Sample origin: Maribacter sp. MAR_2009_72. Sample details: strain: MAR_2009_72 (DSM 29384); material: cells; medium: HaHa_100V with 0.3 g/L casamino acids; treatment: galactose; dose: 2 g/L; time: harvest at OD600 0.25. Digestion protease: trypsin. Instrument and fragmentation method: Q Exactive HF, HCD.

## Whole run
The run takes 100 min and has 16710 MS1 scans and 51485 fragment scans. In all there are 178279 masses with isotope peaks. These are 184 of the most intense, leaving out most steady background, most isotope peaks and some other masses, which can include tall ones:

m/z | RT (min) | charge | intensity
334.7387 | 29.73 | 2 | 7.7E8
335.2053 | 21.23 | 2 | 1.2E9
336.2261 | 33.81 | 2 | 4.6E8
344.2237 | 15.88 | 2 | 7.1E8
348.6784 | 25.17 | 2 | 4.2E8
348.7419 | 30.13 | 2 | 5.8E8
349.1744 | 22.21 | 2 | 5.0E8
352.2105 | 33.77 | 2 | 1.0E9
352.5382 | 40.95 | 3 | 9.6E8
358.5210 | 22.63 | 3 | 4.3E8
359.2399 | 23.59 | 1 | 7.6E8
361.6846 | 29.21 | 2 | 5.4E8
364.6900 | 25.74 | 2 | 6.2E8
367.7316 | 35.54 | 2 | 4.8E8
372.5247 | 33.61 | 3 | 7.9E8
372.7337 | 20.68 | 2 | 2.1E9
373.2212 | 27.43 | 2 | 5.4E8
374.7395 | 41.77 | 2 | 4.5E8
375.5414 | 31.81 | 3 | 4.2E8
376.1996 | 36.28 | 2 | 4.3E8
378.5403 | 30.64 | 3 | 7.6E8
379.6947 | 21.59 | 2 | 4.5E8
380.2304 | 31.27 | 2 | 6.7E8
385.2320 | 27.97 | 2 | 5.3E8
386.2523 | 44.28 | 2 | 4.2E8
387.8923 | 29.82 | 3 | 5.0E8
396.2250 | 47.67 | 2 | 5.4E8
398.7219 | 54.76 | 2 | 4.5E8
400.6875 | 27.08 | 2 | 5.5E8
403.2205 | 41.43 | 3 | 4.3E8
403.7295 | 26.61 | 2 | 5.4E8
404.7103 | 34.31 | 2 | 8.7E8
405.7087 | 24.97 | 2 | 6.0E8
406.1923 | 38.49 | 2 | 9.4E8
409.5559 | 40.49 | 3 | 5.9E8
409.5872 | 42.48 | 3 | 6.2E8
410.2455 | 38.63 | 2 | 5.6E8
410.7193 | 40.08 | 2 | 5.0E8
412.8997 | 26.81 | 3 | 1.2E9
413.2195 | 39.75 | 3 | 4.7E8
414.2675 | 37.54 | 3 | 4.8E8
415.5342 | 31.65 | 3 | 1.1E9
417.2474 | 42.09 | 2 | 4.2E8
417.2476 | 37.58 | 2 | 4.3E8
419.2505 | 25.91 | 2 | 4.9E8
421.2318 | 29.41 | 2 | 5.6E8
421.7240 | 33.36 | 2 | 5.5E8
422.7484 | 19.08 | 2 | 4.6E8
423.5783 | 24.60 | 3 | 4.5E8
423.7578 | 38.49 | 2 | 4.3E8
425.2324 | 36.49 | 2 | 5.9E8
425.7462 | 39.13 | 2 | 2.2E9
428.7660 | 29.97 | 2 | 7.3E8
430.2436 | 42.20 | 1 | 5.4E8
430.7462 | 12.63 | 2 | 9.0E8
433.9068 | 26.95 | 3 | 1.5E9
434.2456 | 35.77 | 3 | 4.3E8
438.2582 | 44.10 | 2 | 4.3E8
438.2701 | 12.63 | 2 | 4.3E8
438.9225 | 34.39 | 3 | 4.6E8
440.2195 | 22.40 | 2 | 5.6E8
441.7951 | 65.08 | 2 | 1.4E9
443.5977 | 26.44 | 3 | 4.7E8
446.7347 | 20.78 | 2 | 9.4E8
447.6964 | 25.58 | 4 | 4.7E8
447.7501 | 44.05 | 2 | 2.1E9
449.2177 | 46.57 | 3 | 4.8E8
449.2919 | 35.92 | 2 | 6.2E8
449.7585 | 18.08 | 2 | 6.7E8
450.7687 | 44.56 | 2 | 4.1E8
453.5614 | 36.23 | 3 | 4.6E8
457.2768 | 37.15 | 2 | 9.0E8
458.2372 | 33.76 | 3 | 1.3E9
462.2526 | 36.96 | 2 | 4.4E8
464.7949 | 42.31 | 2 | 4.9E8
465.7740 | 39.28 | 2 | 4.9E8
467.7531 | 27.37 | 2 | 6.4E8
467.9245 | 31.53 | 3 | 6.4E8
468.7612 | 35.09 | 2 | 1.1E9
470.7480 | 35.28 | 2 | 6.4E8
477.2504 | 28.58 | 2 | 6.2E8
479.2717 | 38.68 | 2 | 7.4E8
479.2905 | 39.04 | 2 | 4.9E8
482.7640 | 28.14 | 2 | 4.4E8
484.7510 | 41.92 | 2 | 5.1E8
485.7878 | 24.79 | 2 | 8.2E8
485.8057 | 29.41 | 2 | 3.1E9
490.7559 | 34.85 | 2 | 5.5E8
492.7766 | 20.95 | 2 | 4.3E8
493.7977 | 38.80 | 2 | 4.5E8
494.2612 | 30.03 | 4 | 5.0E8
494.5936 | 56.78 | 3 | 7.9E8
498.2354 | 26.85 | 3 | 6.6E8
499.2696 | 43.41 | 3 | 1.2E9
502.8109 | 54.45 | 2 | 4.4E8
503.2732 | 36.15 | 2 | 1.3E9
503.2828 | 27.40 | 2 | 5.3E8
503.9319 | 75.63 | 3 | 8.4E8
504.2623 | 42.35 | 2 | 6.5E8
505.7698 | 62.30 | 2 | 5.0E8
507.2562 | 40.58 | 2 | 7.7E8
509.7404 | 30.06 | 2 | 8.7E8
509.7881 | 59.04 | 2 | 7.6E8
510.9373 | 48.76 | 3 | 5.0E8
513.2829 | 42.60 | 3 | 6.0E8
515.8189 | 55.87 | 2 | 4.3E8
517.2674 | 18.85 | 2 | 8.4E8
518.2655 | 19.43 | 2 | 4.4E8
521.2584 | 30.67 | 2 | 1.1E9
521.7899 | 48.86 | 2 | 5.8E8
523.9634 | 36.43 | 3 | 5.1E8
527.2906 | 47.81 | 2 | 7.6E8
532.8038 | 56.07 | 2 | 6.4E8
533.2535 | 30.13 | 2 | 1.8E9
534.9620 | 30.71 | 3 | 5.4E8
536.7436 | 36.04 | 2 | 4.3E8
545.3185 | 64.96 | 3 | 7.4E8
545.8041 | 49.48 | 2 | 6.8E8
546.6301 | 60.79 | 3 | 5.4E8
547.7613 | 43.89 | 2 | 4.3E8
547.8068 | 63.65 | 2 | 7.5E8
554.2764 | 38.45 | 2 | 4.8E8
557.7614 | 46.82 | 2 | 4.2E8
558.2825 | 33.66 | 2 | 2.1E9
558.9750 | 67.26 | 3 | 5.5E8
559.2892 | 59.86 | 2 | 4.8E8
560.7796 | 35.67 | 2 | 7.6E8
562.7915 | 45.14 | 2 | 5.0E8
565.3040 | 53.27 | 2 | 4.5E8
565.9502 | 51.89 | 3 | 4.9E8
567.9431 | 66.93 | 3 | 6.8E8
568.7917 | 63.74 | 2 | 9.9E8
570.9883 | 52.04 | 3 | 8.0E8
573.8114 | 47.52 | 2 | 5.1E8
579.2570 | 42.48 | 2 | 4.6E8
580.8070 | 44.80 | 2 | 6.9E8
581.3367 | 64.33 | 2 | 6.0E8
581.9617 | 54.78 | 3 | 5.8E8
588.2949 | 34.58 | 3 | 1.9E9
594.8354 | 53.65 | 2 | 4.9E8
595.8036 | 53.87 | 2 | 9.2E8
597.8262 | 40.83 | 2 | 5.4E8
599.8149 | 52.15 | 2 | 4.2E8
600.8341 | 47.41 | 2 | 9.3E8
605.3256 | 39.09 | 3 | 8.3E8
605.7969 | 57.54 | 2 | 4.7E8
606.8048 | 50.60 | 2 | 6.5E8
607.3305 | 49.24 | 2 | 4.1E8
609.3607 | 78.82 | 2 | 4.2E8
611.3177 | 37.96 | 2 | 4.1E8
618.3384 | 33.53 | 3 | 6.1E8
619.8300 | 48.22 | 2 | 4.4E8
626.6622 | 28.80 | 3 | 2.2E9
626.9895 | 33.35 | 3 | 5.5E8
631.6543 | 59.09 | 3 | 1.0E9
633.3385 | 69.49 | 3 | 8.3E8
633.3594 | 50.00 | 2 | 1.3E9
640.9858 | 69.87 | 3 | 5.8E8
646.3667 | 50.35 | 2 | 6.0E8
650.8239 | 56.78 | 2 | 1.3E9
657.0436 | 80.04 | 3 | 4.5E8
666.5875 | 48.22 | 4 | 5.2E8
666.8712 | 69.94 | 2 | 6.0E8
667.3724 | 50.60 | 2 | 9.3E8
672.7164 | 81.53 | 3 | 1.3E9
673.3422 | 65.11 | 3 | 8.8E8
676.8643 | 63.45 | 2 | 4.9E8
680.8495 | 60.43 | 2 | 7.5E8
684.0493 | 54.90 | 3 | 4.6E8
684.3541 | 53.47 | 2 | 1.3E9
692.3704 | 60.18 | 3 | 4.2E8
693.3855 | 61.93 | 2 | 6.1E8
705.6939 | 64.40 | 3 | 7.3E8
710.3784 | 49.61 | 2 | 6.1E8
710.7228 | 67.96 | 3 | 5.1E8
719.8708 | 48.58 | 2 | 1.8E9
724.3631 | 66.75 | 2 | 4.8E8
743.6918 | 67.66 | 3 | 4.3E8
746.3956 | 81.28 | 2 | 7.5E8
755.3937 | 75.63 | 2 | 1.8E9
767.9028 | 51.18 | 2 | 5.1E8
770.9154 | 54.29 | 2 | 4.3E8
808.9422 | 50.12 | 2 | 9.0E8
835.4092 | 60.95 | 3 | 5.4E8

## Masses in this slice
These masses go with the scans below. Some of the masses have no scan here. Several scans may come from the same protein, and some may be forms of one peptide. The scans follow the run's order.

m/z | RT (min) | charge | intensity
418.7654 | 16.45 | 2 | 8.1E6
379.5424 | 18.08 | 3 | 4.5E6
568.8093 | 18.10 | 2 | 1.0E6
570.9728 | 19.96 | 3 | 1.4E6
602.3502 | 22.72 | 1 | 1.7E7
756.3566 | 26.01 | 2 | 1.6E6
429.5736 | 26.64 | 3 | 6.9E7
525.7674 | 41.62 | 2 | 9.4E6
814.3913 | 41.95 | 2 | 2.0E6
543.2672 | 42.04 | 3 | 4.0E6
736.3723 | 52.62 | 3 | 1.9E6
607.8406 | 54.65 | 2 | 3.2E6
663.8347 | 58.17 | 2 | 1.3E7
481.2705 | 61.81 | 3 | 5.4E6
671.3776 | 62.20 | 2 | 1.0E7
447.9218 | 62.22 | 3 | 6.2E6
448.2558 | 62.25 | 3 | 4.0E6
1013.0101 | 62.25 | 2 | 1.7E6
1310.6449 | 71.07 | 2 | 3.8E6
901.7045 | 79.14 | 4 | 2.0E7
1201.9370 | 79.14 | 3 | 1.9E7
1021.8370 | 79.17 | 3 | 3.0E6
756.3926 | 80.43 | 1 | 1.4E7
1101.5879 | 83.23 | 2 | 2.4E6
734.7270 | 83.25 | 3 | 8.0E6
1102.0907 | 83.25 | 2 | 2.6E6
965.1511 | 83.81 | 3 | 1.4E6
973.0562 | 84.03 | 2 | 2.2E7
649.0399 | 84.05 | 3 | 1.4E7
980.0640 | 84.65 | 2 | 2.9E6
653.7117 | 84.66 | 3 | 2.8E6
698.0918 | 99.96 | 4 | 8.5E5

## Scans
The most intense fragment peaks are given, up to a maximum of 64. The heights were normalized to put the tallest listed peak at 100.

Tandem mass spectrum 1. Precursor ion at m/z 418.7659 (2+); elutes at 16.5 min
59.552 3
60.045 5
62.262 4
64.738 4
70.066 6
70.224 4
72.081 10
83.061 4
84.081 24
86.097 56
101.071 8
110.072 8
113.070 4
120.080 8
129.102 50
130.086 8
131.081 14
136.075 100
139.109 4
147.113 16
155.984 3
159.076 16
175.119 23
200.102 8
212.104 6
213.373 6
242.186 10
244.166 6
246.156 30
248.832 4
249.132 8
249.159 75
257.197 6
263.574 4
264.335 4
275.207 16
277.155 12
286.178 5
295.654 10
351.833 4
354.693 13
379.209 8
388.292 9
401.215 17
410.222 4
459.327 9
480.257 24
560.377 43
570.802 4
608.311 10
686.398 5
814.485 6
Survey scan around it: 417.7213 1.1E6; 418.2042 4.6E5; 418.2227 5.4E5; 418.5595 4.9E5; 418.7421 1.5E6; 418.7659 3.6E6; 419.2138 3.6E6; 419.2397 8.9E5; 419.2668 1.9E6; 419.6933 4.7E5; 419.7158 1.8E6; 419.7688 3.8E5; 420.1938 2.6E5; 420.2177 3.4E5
Putative peptide: YLTAIKK
Estimated probability: 99%
Fragment annotation: {"Imm-K-17": 84.081, "Imm-L/I": 86.097, "y1-18": 129.102, "y1-17": 130.086, "Imm-Y": 136.075, "y1": 147.113, "internal IK": 242.186, "a2": 249.159, "y2-18": 257.197, "y2": 275.207, "b2": 277.155, "internal LTA": 286.178, "y3": 388.292, "y4": 459.327, "y5": 560.377}

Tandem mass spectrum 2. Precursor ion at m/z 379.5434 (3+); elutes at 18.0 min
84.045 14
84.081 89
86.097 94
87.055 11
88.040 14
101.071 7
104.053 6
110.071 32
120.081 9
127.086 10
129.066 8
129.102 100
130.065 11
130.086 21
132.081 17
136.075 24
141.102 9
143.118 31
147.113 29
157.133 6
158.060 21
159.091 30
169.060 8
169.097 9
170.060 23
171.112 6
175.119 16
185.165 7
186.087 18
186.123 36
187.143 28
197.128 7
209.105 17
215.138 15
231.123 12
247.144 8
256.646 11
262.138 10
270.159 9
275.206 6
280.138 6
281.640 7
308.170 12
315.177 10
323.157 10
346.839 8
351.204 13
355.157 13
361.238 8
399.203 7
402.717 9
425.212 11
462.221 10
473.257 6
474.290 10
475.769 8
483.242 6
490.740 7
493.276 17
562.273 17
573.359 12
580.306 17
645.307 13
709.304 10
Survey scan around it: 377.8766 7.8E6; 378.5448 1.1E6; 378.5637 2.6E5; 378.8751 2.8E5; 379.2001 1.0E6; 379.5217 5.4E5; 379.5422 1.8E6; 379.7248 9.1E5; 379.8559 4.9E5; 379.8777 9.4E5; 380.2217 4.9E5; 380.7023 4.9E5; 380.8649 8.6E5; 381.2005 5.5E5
Putative peptide: WKEISSMKK
Estimated probability: 99%
Fragment annotation: {"Imm-E-18": 84.045, "Imm-K-17": 84.081, "Imm-L/I": 86.097, "Imm-M": 104.053, "y1-18": 129.102, "y1-17": 130.086, "y1": 147.113, "Imm-W": 159.091, "y4^2": 247.144, "y2": 275.206, "b2": 315.177, "y7-18^2": 402.717, "y8^2": 475.769, "y4": 493.276, "y5": 580.306}

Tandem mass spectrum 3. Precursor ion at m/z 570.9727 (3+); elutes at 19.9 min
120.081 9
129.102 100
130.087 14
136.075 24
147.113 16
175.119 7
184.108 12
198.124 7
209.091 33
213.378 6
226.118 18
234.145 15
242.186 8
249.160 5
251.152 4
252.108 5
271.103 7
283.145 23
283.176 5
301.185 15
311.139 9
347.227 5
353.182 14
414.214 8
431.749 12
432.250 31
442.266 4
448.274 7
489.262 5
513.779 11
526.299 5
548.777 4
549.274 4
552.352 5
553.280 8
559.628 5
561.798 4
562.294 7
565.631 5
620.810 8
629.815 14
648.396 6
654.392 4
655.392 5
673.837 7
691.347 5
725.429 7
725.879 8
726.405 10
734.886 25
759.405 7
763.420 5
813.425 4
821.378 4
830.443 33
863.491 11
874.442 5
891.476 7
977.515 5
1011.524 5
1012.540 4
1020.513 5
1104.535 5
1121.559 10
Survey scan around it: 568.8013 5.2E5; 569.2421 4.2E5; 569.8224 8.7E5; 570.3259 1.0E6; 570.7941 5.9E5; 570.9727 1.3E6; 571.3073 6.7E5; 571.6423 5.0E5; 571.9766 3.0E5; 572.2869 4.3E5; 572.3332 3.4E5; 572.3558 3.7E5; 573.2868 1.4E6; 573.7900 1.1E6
Putative peptide: NKPIHTEQDTVTLSK
Estimated probability: 99%
Fragment annotation: {"y1-18": 129.102, "y1-17": 130.087, "y1": 147.113, "b2-17": 226.118, "y2": 234.145, "y3": 347.227, "y4": 448.274, "y11-18^2": 620.810, "y11^2": 629.815, "y6": 648.396, "b12-18^2": 673.837, "y13-18^2": 725.879, "y13^2": 734.886, "y7": 763.420, "y8-17": 874.442, "y8": 891.476, "y9": 1020.513, "y10-17": 1104.535, "y10": 1121.559}

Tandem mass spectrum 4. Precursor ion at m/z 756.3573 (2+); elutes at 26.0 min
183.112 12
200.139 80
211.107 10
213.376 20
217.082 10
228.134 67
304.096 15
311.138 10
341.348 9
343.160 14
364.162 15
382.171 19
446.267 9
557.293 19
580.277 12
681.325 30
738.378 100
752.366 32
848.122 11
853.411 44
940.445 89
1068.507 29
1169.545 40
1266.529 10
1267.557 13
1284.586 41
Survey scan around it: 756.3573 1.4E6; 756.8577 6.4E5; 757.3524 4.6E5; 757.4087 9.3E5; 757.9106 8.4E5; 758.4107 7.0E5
Putative peptide: NLDTQSTATNQYR
Estimated probability: 99%
Fragment annotation: {"a2": 200.139, "b2-17": 211.107, "internal DT": 217.082, "b2": 228.134, "b3": 343.160, "y4": 580.277, "y5": 681.325, "y6": 752.366, "y7": 853.411, "y8": 940.445, "y9": 1068.507, "y10": 1169.545, "y11-17": 1267.557, "y11": 1284.586}

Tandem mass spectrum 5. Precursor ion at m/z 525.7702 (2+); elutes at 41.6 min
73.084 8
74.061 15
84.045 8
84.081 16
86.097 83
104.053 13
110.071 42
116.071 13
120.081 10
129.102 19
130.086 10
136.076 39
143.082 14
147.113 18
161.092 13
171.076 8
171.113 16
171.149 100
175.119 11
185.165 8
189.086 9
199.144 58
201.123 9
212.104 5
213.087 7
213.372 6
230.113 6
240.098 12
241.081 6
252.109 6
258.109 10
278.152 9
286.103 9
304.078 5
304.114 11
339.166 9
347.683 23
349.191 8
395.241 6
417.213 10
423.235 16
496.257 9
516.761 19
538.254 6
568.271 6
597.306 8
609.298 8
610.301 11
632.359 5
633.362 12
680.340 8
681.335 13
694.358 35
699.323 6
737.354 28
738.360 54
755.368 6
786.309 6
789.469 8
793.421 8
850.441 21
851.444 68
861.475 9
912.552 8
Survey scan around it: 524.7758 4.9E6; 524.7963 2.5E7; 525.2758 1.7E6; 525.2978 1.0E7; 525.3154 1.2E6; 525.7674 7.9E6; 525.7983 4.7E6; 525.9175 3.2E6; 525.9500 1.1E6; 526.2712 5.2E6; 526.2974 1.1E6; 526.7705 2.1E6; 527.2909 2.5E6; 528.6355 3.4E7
Putative peptide: QEVPTFAMK
Estimated probability: 99%
Fragment annotation: {"Imm-T": 74.061, "Imm-E-18": 84.045, "Imm-K-17": 84.081, "Imm-M": 104.053, "Imm-F": 120.081, "y1-18": 129.102, "y1-17": 130.086, "y1": 147.113, "a2": 230.113, "b2-18": 240.098, "b2-17": 241.081, "b2": 258.109, "y2": 278.152, "b3-18": 339.166, "y6^2": 347.683, "y3": 349.191, "internal PTFA": 417.213, "y4": 496.257, "precursor-18^2": 516.761, "b5-17": 538.254, "y5": 597.306, "y6": 694.358, "b7-18": 755.368, "y7": 793.421}

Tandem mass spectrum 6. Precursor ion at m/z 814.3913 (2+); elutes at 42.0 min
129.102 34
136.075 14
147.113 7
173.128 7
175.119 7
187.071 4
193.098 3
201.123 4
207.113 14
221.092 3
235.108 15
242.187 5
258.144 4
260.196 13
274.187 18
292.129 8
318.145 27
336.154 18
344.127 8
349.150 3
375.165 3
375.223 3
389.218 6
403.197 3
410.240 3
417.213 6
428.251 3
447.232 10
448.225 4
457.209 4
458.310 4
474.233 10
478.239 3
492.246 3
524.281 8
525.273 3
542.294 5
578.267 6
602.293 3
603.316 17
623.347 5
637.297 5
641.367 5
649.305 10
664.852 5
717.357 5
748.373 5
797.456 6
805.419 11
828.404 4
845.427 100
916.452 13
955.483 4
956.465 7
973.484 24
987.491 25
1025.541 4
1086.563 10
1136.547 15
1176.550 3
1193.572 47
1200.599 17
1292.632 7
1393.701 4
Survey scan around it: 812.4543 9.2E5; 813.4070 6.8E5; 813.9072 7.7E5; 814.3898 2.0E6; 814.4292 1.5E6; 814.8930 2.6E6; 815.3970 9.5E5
Putative peptide: AYTVGYQPVAMGNTR
Estimated probability: 90%
Fragment annotation: {"Imm-Y": 136.075, "internal TV-28": 173.128, "y1": 175.119, "internal GY-28": 193.098, "internal TV": 201.123, "a2": 207.113, "internal GY": 221.092, "b2": 235.108, "internal TVG": 258.144, "internal YQ": 292.129, "b3-18": 318.145, "b3": 336.154, "internal GYQ": 349.150, "b4-18": 417.213, "y4": 447.232, "b5-18": 474.233, "y9-18^2": 478.239, "b5": 492.246, "y5": 578.267, "b6-18": 637.297, "y6": 649.305, "y7": 748.373, "y8-17": 828.404, "y8": 845.427, "y9-18": 955.483, "y9-17": 956.465, "y9": 973.484, "y10": 1136.547, "y11-17": 1176.550, "y11": 1193.572, "y12": 1292.632, "y13": 1393.701}

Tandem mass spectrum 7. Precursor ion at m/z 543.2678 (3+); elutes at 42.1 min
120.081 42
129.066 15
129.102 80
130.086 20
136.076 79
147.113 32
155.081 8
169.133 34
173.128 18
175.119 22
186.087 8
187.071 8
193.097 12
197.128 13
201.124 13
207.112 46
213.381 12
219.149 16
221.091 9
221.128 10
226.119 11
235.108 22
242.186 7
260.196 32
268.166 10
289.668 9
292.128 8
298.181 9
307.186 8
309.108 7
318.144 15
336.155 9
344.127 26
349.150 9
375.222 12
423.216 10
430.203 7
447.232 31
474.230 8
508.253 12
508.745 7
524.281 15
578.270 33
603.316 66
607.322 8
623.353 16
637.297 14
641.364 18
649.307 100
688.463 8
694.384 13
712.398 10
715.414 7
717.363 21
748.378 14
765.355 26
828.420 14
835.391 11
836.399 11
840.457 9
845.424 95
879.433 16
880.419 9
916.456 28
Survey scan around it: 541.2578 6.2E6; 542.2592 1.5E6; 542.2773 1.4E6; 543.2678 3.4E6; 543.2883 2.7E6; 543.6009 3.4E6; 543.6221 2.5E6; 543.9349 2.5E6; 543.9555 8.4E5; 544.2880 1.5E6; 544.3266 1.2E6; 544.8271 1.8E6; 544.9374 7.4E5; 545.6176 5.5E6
The same neutral mass as scan 6, at another charge and at about the same time. The peaks in common include that scan's b2, b3, y1, y4, y5, y6, y7 and y8.
Putative peptide: AYTVGYQPVAMGNTR
Estimated probability: 99%
Fragment annotation: {"Imm-Y": 136.076, "internal PV-28": 169.133, "internal TV-28": 173.128, "y1": 175.119, "internal GY-28": 193.097, "internal PV": 197.128, "internal TV": 201.124, "a2": 207.112, "internal GY": 221.091, "internal QP": 226.119, "b2": 235.108, "internal PVA": 268.166, "internal YQ": 292.128, "b3-18": 318.144, "b3": 336.155, "internal GYQ": 349.150, "y8^2": 423.216, "y4-17": 430.203, "y4": 447.232, "b5-18": 474.230, "y5": 578.270, "b6-18": 637.297, "y6": 649.307, "y7": 748.378, "b7-18": 765.355, "y8": 845.424, "b8": 880.419}

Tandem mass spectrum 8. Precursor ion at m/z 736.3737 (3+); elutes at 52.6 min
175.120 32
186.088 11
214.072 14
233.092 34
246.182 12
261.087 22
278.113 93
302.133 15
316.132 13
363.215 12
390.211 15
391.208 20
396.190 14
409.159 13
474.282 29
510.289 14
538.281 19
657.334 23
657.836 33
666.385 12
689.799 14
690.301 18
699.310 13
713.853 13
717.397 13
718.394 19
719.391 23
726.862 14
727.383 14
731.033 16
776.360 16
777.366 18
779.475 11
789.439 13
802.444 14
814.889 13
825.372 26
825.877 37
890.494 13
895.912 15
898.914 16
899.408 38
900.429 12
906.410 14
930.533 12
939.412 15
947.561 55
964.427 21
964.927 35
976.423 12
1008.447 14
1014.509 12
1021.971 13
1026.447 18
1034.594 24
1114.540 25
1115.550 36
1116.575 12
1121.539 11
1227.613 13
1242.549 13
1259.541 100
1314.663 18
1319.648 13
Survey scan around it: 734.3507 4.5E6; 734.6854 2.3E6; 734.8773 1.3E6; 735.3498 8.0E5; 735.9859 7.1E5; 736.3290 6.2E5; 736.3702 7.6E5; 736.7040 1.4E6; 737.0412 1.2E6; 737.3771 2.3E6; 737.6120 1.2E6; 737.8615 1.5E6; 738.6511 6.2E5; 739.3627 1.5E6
Putative peptide: GNEKFEAYSFSPAIDIYKK
Estimated probability: 90%
Fragment annotation: {"y8^2": 474.282, "y5": 666.385, "b7": 776.360, "y6": 779.475, "y8-17": 930.533, "b8": 939.412, "y8": 947.561, "b9-18": 1008.447, "b9": 1026.447, "y9": 1034.594, "b11-18": 1242.549}

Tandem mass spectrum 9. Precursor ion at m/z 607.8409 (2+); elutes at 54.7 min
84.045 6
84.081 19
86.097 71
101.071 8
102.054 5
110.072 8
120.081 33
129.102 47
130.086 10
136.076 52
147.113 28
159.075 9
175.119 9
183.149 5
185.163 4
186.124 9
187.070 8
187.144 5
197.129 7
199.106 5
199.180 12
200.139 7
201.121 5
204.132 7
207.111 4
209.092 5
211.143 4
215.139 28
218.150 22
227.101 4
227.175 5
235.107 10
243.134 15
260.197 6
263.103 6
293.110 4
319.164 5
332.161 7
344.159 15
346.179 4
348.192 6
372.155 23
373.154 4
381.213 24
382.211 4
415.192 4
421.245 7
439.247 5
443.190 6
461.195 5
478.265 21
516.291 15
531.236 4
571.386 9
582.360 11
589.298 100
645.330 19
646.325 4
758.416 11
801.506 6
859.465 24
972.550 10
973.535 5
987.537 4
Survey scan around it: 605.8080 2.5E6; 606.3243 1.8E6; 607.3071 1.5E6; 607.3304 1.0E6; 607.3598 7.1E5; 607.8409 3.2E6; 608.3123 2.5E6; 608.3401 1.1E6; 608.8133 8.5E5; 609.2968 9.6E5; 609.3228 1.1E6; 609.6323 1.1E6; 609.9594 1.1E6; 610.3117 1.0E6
Putative peptide: EIITIEGLGNR
Estimated probability: 99%
Fragment annotation: {"Imm-E-18": 84.045, "Imm-L/I": 86.097, "a1": 102.054, "y1": 175.119, "a2": 215.139, "b2": 243.134, "y9-17^2": 478.265, "y5": 516.291, "y6": 645.330, "y7": 758.416, "y8": 859.465, "y9": 972.550}

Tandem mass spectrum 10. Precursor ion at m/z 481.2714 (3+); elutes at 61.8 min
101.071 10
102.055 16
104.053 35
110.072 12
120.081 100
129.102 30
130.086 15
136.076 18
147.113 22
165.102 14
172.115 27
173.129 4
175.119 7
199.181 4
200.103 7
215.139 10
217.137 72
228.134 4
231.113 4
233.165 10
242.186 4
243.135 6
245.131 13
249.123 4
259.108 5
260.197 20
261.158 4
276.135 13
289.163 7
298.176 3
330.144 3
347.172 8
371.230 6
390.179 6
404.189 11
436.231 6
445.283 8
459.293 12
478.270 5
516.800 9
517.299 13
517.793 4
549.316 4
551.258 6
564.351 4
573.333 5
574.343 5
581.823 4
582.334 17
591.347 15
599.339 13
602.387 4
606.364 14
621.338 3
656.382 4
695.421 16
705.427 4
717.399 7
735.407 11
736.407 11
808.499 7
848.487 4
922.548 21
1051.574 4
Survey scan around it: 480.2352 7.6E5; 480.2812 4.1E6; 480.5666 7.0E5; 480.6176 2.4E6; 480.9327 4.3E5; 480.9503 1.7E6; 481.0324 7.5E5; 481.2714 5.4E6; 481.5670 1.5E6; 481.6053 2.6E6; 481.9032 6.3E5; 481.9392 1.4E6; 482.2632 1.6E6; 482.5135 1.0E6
Putative peptide: MLFQNLLHNALK
Estimated probability: 99%
Fragment annotation: {"Imm-Q": 101.071, "Imm-M": 104.053, "Imm-H": 110.072, "Imm-F": 120.081, "y1-18": 129.102, "y1-17": 130.086, "y1": 147.113, "a2": 217.137, "internal NL": 228.134, "internal LF-28": 233.165, "y2-18": 242.186, "b2": 245.131, "y2": 260.197, "internal LF": 261.158, "internal FQ": 276.135, "internal FQN": 390.179, "internal LHNA": 436.231, "y9-17^2": 517.299, "y5": 582.334, "y10^2": 599.339, "y6": 695.421, "y7": 808.499, "y8": 922.548}
Likely co-fragmented peptide: KFTTLLEFAQLK, 3+, precursor 480.28. Ions: y4 459.293, b4 478.270, b5 591.347, y5 606.364, y6 735.407, y7 848.487

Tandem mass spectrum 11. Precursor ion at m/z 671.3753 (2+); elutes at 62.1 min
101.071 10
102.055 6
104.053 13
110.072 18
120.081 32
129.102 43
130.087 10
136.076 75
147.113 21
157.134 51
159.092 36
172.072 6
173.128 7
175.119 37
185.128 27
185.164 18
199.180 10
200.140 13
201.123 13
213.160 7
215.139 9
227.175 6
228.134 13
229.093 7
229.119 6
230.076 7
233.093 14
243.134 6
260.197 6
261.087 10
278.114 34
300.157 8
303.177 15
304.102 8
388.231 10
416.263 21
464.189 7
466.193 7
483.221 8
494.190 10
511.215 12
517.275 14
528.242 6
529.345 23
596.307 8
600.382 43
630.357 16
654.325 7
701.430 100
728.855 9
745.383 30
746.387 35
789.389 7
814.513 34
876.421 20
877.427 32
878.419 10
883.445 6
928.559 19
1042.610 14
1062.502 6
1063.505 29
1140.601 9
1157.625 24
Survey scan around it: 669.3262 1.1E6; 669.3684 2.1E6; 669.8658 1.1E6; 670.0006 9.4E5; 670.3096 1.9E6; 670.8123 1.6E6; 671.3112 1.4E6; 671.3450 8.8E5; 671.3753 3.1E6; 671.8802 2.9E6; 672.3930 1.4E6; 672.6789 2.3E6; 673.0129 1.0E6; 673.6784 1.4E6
Putative peptide: ALDNNLTALLQR
Estimated probability: 99%
Fragment annotation: {"Imm-Q": 101.071, "a2": 157.134, "y1": 175.119, "b2": 185.128, "b3": 300.157, "y2": 303.177, "y3": 416.263, "b5-17": 511.215, "b5": 528.242, "y4": 529.345, "y5": 600.382, "y6": 701.430, "y7": 814.513, "y8": 928.559, "y10-17": 1140.601, "y10": 1157.625}
Likely co-fragmented peptide: YNWMDIEAAAR, 2+, precursor 670.31. Ions: b2 278.114, y4 388.231, b3 464.189, y5 517.275, y6 630.357, y7 745.383, y8 876.421, y9 1062.502

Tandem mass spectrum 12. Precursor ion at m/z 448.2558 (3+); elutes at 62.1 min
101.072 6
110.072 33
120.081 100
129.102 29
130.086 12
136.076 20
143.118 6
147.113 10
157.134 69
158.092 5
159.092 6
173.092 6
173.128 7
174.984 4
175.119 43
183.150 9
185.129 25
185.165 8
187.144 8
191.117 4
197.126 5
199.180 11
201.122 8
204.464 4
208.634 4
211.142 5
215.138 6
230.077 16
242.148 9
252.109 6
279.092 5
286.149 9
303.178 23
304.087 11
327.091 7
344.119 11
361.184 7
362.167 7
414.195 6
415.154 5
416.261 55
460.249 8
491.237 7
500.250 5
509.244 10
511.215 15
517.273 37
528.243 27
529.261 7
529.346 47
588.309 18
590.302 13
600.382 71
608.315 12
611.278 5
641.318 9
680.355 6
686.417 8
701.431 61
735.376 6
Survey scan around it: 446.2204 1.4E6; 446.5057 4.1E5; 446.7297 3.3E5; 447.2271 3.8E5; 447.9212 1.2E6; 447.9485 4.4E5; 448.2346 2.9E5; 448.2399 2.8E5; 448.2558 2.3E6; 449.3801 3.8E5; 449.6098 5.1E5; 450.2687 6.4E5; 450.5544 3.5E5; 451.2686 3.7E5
Putative peptide: ALDNNLTALLQR with an M+1 precursor
Estimated probability: 99%
Fragment annotation: {"Imm-Q": 101.072, "a2": 157.134, "y1-17": 158.092, "internal TA": 173.092, "y1": 175.119, "b2": 185.129, "internal LT-28": 187.144, "y3^2": 208.634, "internal LT": 215.138, "internal DN": 230.077, "internal LQ": 242.148, "y2-17": 286.149, "y2": 303.178, "internal DNN": 344.119, "b4": 414.195, "y3": 416.261, "a5": 500.250, "b5-17": 511.215, "b5": 528.243, "y4": 529.346, "y5": 600.382, "b6": 641.318, "y6": 701.431}

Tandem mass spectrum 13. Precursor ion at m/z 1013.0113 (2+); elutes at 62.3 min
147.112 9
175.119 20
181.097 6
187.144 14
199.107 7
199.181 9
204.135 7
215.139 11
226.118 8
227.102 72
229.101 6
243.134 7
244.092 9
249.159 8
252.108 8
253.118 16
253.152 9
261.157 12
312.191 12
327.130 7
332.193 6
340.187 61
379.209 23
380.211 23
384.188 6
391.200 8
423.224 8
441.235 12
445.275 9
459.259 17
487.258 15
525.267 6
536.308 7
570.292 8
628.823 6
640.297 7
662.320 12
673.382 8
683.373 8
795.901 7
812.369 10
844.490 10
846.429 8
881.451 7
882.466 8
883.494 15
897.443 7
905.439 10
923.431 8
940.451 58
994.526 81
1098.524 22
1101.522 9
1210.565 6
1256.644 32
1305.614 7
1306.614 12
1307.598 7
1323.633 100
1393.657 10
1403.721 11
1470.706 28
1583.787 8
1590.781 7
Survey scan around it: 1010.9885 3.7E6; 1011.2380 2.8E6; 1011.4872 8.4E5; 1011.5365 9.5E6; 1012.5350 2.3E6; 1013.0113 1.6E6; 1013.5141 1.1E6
Putative peptide: TLPEIFPQSAPGNFTYNK with an M+1 precursor
Estimated probability: 99%
Fragment annotation: {"y1": 147.112, "a2": 187.144, "b2": 215.139, "internal APG": 226.118, "y2": 261.157, "b3": 312.191, "internal LPE": 340.187, "internal PQSA": 384.188, "b4-18": 423.224, "b4": 441.235, "internal PEIF": 487.258, "y4": 525.267, "b5-18": 536.308, "y12^2": 662.320, "b6-18": 683.373, "y16^2": 905.439, "y8-17": 923.431, "y8": 940.451, "y10": 1098.524, "y12-18": 1305.614, "y12-17": 1306.614, "y12": 1323.633, "y13": 1470.706, "y14": 1583.787}

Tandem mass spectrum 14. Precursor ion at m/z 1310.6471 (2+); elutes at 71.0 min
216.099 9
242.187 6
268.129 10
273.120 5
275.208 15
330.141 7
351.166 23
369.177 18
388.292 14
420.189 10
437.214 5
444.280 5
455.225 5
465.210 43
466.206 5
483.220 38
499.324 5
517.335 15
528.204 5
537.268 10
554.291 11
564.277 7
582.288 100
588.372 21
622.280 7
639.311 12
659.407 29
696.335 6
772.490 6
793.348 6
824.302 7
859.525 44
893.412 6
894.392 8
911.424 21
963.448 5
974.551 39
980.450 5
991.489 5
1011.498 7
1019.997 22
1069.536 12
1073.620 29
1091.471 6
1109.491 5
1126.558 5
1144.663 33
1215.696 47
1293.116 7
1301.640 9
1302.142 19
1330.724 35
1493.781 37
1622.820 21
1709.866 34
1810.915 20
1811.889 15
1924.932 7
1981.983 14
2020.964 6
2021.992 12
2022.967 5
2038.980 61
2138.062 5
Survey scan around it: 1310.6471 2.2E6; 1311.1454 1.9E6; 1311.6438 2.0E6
Putative peptide: no confident match

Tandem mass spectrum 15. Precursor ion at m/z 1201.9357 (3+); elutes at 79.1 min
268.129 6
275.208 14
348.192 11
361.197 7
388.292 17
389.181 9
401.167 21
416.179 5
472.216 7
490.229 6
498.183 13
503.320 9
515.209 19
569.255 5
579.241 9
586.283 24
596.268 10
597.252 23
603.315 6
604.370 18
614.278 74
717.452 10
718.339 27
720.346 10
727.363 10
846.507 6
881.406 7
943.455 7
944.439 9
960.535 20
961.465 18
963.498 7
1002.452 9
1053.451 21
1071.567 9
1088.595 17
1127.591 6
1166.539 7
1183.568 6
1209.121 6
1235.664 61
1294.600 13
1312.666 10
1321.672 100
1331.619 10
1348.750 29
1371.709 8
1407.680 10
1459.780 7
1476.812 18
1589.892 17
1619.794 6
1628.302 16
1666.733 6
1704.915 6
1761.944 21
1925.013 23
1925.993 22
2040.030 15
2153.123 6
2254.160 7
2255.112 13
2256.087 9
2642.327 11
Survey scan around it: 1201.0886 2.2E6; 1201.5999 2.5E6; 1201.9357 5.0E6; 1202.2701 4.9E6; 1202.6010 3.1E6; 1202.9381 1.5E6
Putative peptide: SFLPTSDNVPQYTLDYGDLQIFQNEITDIKK with an M+1 precursor
Estimated probability: 99%
Fragment annotation: {"y2": 275.208, "b3": 348.192, "y3": 388.292, "internal PQY": 389.181, "internal PTSD": 401.167, "internal SDNV": 416.179, "internal PQYT": 490.229, "y4": 503.320, "internal PTSDN": 515.209, "internal PQYTL": 603.315, "y5": 604.370, "internal PTSDNV": 614.278, "y6": 717.452, "internal PQYTLD": 718.339, "b9-18": 943.455, "b9-17": 944.439, "y8": 960.535, "b9": 961.465, "y9-17": 1071.567, "y9": 1088.595, "y19^2": 1127.591, "y20^2": 1209.121, "y10": 1235.664, "y22-18^2": 1312.666, "y22^2": 1321.672, "b12-18": 1331.619, "y11": 1348.750, "y12-17": 1459.780, "y12": 1476.812, "y13": 1589.892, "y28-17^2": 1619.794, "y28^2": 1628.302, "y14": 1704.915, "y15": 1761.944, "y16": 1925.013, "y17": 2040.030, "y18": 2153.123, "y19": 2254.160, "y22": 2642.327}

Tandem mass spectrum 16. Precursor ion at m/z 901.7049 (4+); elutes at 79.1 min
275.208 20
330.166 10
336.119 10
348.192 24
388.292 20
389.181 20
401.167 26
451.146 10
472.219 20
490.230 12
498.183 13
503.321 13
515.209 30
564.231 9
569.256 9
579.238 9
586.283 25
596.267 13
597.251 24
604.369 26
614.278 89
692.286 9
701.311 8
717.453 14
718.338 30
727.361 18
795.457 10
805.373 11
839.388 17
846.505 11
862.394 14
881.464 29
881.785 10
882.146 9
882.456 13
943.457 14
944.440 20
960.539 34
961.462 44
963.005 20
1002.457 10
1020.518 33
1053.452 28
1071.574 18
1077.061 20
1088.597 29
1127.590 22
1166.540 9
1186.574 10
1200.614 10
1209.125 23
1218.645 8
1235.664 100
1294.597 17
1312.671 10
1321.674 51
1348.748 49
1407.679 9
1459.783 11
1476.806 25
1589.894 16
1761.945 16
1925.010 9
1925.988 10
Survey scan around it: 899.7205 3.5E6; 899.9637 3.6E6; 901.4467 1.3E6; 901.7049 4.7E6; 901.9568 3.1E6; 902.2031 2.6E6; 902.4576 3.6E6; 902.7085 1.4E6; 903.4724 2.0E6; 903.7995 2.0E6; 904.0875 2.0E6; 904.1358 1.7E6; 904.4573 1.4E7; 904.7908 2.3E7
Putative peptide: SFLPTSDNVPQYTLDYGDLQIFQNEITDIKK with an M+1 precursor
Estimated probability: 99%
Fragment annotation: {"y2": 275.208, "internal TLD": 330.166, "internal DYG": 336.119, "b3": 348.192, "y3": 388.292, "internal PQY": 389.181, "internal PTSD": 401.167, "internal DYGD": 451.146, "internal PQYT": 490.230, "y4": 503.321, "internal PTSDN": 515.209, "y5": 604.369, "internal PTSDNV": 614.278, "y6": 717.453, "internal PQYTLD": 718.338, "y13^2": 795.457, "y7": 846.505, "b8": 862.394, "y15^2": 881.464, "b9-18": 943.457, "b9-17": 944.440, "y8": 960.539, "b9": 961.462, "y16^2": 963.005, "y17^2": 1020.518, "y9-17": 1071.574, "y18^2": 1077.061, "y9": 1088.597, "y19^2": 1127.590, "b11": 1186.574, "y20-17^2": 1200.614, "y20^2": 1209.125, "y10-17": 1218.645, "y10": 1235.664, "y22-18^2": 1312.671, "y22^2": 1321.674, "y11": 1348.748, "y12-17": 1459.783, "y12": 1476.806, "y13": 1589.894, "y15": 1761.945, "y16": 1925.010}

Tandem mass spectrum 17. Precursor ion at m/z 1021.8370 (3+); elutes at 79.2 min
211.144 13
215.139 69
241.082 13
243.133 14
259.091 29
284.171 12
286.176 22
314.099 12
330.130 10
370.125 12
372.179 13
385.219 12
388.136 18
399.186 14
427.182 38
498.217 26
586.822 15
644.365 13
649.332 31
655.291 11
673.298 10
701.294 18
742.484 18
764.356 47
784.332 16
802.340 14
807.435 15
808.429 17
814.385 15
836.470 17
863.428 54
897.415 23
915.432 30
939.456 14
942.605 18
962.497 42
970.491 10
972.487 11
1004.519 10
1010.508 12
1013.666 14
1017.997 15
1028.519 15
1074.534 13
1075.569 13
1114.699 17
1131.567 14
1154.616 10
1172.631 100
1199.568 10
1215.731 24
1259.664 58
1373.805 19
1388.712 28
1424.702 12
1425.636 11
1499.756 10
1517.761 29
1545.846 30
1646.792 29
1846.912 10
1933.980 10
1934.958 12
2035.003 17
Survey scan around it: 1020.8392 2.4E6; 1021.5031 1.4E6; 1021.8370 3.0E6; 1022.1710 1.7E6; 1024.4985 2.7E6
Putative peptide: TLAEEEELITSSLEEESPIVVDTYTHK with an M+1 precursor
Estimated probability: 99%
Fragment annotation: {"internal PI": 211.144, "b2": 215.139, "internal EE-18": 241.082, "internal EL": 243.133, "internal EE": 259.091, "y2": 284.171, "b3": 286.176, "internal AEE": 330.130, "internal EEE-18": 370.125, "internal EEL": 372.179, "y3": 385.219, "internal EEE": 388.136, "y10^2": 586.822, "y5": 649.332, "b6-18": 655.291, "b6": 673.298, "y6": 764.356, "b7-18": 784.332, "b7": 802.340, "y7": 863.428, "b8-18": 897.415, "b8": 915.432, "y8": 962.497, "b9-18": 1010.508, "y18^2": 1017.997, "b9": 1028.519, "y19^2": 1074.534, "y9": 1075.569, "y10-18": 1154.616, "y10": 1172.631, "y11": 1259.664, "y12": 1388.712, "y25^2": 1424.702, "y13-18": 1499.756, "y13": 1517.761, "y14": 1646.792, "y16": 1846.912, "y18": 2035.003}

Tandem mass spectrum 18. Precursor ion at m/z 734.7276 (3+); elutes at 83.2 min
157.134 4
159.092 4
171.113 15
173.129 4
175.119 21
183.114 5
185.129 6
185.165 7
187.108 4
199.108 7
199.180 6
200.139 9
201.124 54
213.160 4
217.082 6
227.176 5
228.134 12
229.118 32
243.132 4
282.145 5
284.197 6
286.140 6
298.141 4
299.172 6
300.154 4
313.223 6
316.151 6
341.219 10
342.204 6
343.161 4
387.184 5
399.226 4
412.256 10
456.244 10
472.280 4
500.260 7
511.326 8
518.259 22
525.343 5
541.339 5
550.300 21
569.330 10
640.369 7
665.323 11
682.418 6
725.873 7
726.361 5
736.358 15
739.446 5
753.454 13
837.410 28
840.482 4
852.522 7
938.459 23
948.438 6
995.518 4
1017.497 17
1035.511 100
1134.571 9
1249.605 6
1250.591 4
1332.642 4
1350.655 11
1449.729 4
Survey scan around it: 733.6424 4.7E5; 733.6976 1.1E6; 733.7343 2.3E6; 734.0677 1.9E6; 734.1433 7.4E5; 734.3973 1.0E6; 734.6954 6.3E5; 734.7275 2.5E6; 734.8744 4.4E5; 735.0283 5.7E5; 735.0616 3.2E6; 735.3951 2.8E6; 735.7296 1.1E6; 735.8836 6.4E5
Putative peptide: DIIGGILAVTDVPTTADFLDR
Estimated probability: 99%
Fragment annotation: {"internal LA-28": 157.134, "internal IG": 171.113, "y1": 175.119, "internal LA": 185.129, "internal PT": 199.108, "internal II-28": 199.180, "a2": 201.124, "internal TD": 217.082, "internal II": 227.176, "internal IGG": 228.134, "b2": 229.118, "internal PTT-18": 282.145, "internal IIG": 284.197, "internal VTD-18": 298.141, "internal PTT": 300.154, "internal VTD": 316.151, "internal IIGG": 341.219, "b3": 342.204, "b4": 399.226, "b5": 456.244, "y9^2": 518.259, "y4": 550.300, "b6": 569.330, "y5": 665.323, "b7": 682.418, "y6": 736.358, "b8": 753.454, "y7": 837.410, "b9": 852.522, "y8": 938.459, "y9-18": 1017.497, "y9": 1035.511, "y10": 1134.571, "y11": 1249.605, "y12-18": 1332.642, "y12": 1350.655, "y13": 1449.729}

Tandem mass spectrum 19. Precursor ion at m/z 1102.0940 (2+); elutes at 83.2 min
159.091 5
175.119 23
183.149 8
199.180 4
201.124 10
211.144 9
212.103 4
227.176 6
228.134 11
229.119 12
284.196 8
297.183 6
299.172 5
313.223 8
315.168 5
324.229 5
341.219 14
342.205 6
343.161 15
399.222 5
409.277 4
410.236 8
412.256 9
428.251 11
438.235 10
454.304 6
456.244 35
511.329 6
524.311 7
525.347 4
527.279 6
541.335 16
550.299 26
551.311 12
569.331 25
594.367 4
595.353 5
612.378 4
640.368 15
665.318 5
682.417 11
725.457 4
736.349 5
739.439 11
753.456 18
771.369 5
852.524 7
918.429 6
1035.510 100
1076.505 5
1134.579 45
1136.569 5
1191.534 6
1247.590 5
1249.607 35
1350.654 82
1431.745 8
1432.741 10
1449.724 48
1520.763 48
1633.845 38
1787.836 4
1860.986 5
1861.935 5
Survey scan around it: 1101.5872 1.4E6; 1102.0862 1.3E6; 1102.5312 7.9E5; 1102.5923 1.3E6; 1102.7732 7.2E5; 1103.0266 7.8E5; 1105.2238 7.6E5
Putative peptide: DIIGGILAVTDVPTTADFLDR with an M+1 precursor
Estimated probability: 99%
Fragment annotation: {"y1": 175.119, "internal II-28": 199.180, "a2": 201.124, "internal II": 227.176, "internal IGG": 228.134, "b2": 229.119, "internal IIG": 284.196, "internal IIGG": 341.219, "b3": 342.205, "b4": 399.222, "a5": 428.251, "b5-18": 438.235, "b5": 456.244, "a6": 541.335, "y4": 550.299, "b6": 569.331, "b7": 682.417, "a8": 725.457, "b8": 753.456, "b9": 852.524, "y9": 1035.510, "y10": 1134.579, "y11": 1249.607, "y12": 1350.654, "y13": 1449.724, "y14": 1520.763, "y15": 1633.845, "y18": 1860.986}

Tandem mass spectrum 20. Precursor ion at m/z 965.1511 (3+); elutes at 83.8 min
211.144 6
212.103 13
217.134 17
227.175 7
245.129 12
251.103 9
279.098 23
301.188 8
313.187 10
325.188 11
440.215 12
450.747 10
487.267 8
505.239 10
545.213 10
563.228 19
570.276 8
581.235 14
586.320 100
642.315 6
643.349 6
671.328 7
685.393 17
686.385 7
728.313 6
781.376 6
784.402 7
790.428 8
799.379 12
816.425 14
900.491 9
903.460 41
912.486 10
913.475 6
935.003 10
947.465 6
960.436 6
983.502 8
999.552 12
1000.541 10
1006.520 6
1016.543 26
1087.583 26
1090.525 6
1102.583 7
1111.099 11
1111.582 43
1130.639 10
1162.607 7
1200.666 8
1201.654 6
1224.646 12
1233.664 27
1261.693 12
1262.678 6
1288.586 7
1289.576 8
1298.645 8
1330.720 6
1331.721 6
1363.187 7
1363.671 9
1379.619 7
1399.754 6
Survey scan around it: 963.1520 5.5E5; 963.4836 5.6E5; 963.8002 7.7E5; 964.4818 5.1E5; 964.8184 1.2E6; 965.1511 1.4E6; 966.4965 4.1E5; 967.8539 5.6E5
Putative peptide: GTSFGMPTEIETQLAQLAISMVPNIDK with an M+2 precursor
Estimated probability: 60%
Not ruled out: GTSFGMPTEIETQ[Deamidated]LAQLAISMVPNIDK with an M+1 precursor (confidence 15%); GTSFGMPTEIETQLAQ[Deamidated]LAISMVPNIDK with an M+1 precursor (confidence 10%)
The extra dalton could be deamidation or an isotope peak.
Fragment annotation for the first candidate: {"internal QLA": 313.187, "internal PNI": 325.188, "internal PNID": 440.215, "b6-18": 563.228, "internal PTEIE": 570.276, "b6": 581.235, "y5": 586.320, "internal PTEIET": 671.328, "y6": 685.393, "y7": 816.425, "y8": 903.460, "y9": 1016.543, "y10": 1087.583, "y11": 1200.666, "b13": 1379.619, "y13": 1399.754}

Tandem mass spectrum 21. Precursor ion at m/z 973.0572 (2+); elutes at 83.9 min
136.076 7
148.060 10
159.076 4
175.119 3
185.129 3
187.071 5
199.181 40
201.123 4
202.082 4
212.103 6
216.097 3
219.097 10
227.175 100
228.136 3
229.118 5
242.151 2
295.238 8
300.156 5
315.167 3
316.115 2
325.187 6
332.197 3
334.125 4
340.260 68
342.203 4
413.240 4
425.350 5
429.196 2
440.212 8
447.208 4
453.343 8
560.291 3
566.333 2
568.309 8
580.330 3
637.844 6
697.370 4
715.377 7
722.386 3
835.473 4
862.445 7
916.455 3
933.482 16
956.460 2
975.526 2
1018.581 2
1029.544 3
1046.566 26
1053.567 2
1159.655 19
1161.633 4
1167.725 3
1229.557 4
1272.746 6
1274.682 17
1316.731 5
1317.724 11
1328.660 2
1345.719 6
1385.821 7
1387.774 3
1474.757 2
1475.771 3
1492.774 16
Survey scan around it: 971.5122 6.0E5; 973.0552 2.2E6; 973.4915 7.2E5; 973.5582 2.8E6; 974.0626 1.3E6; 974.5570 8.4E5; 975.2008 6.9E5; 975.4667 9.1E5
Putative peptide: IIILPNLDKFFALLDAE
Estimated probability: 99%
Fragment annotation: {"y1": 148.060, "internal DA-28": 159.076, "internal AL": 185.129, "internal DA": 187.071, "a2": 199.181, "internal LD-28": 201.123, "internal PN": 212.103, "y2": 219.097, "b2": 227.175, "internal NL": 228.136, "internal LD": 229.118, "internal LDA": 300.156, "y3-18": 316.115, "internal LPN": 325.187, "internal FAL": 332.197, "y3": 334.125, "b3": 340.260, "internal LLD": 342.203, "internal ALLD": 413.240, "a4": 425.350, "y4-18": 429.196, "internal PNLD": 440.212, "y4": 447.208, "b4": 453.343, "y5": 560.291, "internal PNLDK": 568.309, "internal PNLDKF": 715.377, "y9": 1053.567, "b10": 1167.725, "b12": 1385.821, "y13-18": 1474.757, "y13-18 M+1": 1475.771, "y13": 1492.774}

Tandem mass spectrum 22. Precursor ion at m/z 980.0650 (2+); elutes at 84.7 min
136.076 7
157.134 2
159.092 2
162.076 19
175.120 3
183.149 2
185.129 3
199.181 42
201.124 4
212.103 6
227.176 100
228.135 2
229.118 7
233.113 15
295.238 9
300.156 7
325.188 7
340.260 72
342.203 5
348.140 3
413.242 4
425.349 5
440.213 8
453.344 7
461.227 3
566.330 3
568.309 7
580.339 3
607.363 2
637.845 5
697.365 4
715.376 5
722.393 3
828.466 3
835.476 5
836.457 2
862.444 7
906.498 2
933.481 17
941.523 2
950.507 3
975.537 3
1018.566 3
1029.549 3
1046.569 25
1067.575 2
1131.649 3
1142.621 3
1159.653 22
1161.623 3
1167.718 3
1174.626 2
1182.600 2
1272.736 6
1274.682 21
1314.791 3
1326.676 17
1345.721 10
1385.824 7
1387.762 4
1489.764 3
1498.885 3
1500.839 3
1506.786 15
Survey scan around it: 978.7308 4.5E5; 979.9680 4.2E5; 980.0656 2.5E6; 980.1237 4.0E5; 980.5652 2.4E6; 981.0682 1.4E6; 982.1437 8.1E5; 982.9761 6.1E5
Compared with scan 21, this peptide measures about 14.02 Da heavier. Shared peaks include scan 21's b2, b3, b4, b10 and b12. Moved by the same mass: that scan's y1 to 162.076, y2 to 233.113, y3 to 348.140, y4 to 461.227, y9 to 1067.575.
Putative peptide: IIILPNLDKFFALLDAE[Methyl]
Estimated probability: 90%
Fragment annotation: {"internal AL-28": 157.134, "y1": 162.076, "internal AL": 185.129, "a2": 199.181, "internal LD-28": 201.124, "internal PN": 212.103, "b2": 227.176, "internal NL": 228.135, "internal LD": 229.118, "y2": 233.113, "internal LDA": 300.156, "internal LPN": 325.188, "b3": 340.260, "internal LLD": 342.203, "y3": 348.140, "internal ALLD": 413.242, "a4": 425.349, "internal PNLD": 440.213, "b4": 453.344, "y4": 461.227, "internal PNLDK": 568.309, "internal PNLDKF": 715.376, "y9": 1067.575, "b10": 1167.718, "y10": 1182.600, "b11": 1314.791, "b12": 1385.824, "y13-17": 1489.764, "y13": 1506.786}

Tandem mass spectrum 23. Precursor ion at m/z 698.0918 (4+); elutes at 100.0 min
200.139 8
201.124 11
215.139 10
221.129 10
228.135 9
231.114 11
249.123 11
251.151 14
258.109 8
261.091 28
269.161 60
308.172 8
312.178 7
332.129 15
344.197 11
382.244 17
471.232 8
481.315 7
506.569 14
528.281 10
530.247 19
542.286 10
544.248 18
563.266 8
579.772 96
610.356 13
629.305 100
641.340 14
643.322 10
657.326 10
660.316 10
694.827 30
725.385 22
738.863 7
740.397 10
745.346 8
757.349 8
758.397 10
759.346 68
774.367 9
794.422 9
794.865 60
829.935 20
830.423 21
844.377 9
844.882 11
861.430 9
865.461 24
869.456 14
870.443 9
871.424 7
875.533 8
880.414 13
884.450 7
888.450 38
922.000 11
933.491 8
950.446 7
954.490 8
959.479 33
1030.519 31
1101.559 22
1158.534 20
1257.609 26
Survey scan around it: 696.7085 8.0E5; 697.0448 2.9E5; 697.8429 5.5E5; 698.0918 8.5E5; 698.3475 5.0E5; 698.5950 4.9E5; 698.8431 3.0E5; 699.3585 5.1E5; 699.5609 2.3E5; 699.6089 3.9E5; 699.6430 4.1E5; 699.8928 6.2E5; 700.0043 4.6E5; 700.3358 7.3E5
Putative peptide: AVHPHPTMSEAVMEAVAAAYDEVIHL with an M+1 precursor
Estimated probability: 99%
Fragment annotation: {"internal VM": 231.114, "y2-18": 251.151, "internal ME": 261.091, "y2": 269.161, "b3": 308.172, "internal MEA": 332.129, "y3": 382.244, "y8-18^2": 471.232, "y4": 481.315, "b14^3": 506.569, "b15^3": 530.247, "b5": 542.286, "b10^2": 544.248, "b16^3": 563.266, "b11^2": 579.772, "y5": 610.356, "b12^2": 629.305, "b13^2": 694.827, "y6": 725.385, "b7": 740.397, "b14^2": 759.346, "b15^2": 794.865, "y7-18": 870.443, "b8": 871.424, "y7": 888.450, "y8": 959.479, "y9": 1030.519, "y10": 1101.559, "b11": 1158.534, "b12": 1257.609}

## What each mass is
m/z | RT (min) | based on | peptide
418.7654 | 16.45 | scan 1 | YLTAIKK
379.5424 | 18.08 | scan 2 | WKEISSMKK
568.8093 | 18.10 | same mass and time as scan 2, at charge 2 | WKEISSMKK
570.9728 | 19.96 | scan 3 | NKPIHTEQDTVTLSK
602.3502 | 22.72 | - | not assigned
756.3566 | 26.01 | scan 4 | NLDTQSTATNQYR
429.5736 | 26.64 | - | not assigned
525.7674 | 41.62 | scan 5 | QEVPTFAMK
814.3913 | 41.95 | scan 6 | AYTVGYQPVAMGNTR
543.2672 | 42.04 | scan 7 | AYTVGYQPVAMGNTR
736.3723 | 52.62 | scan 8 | GNEKFEAYSFSPAIDIYKK
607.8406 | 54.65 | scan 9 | EIITIEGLGNR
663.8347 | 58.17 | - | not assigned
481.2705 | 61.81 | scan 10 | MLFQNLLHNALK
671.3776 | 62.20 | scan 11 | ALDNNLTALLQR
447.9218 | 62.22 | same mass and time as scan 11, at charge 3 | ALDNNLTALLQR
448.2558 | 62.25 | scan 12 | ALDNNLTALLQR with an M+1 precursor
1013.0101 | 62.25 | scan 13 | TLPEIFPQSAPGNFTYNK with an M+1 precursor
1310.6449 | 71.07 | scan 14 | not assigned
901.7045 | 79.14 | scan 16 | SFLPTSDNVPQYTLDYGDLQIFQNEITDIKK with an M+1 precursor
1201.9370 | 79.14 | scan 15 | SFLPTSDNVPQYTLDYGDLQIFQNEITDIKK with an M+1 precursor
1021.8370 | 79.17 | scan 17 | TLAEEEELITSSLEEESPIVVDTYTHK with an M+1 precursor
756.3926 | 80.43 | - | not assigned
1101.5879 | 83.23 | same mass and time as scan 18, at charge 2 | DIIGGILAVTDVPTTADFLDR
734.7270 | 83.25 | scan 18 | DIIGGILAVTDVPTTADFLDR
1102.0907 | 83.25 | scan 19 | DIIGGILAVTDVPTTADFLDR with an M+1 precursor
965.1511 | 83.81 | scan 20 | GTSFGMPTEIETQLAQLAISMVPNIDK with an M+2 precursor (uncertain)
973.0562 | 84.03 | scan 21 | IIILPNLDKFFALLDAE
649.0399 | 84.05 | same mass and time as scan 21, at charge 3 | IIILPNLDKFFALLDAE
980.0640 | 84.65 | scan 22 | IIILPNLDKFFALLDAE[Methyl]
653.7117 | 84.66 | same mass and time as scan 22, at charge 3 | IIILPNLDKFFALLDAE[Methyl]
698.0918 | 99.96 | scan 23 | AVHPHPTMSEAVMEAVAAAYDEVIHL with an M+1 precursor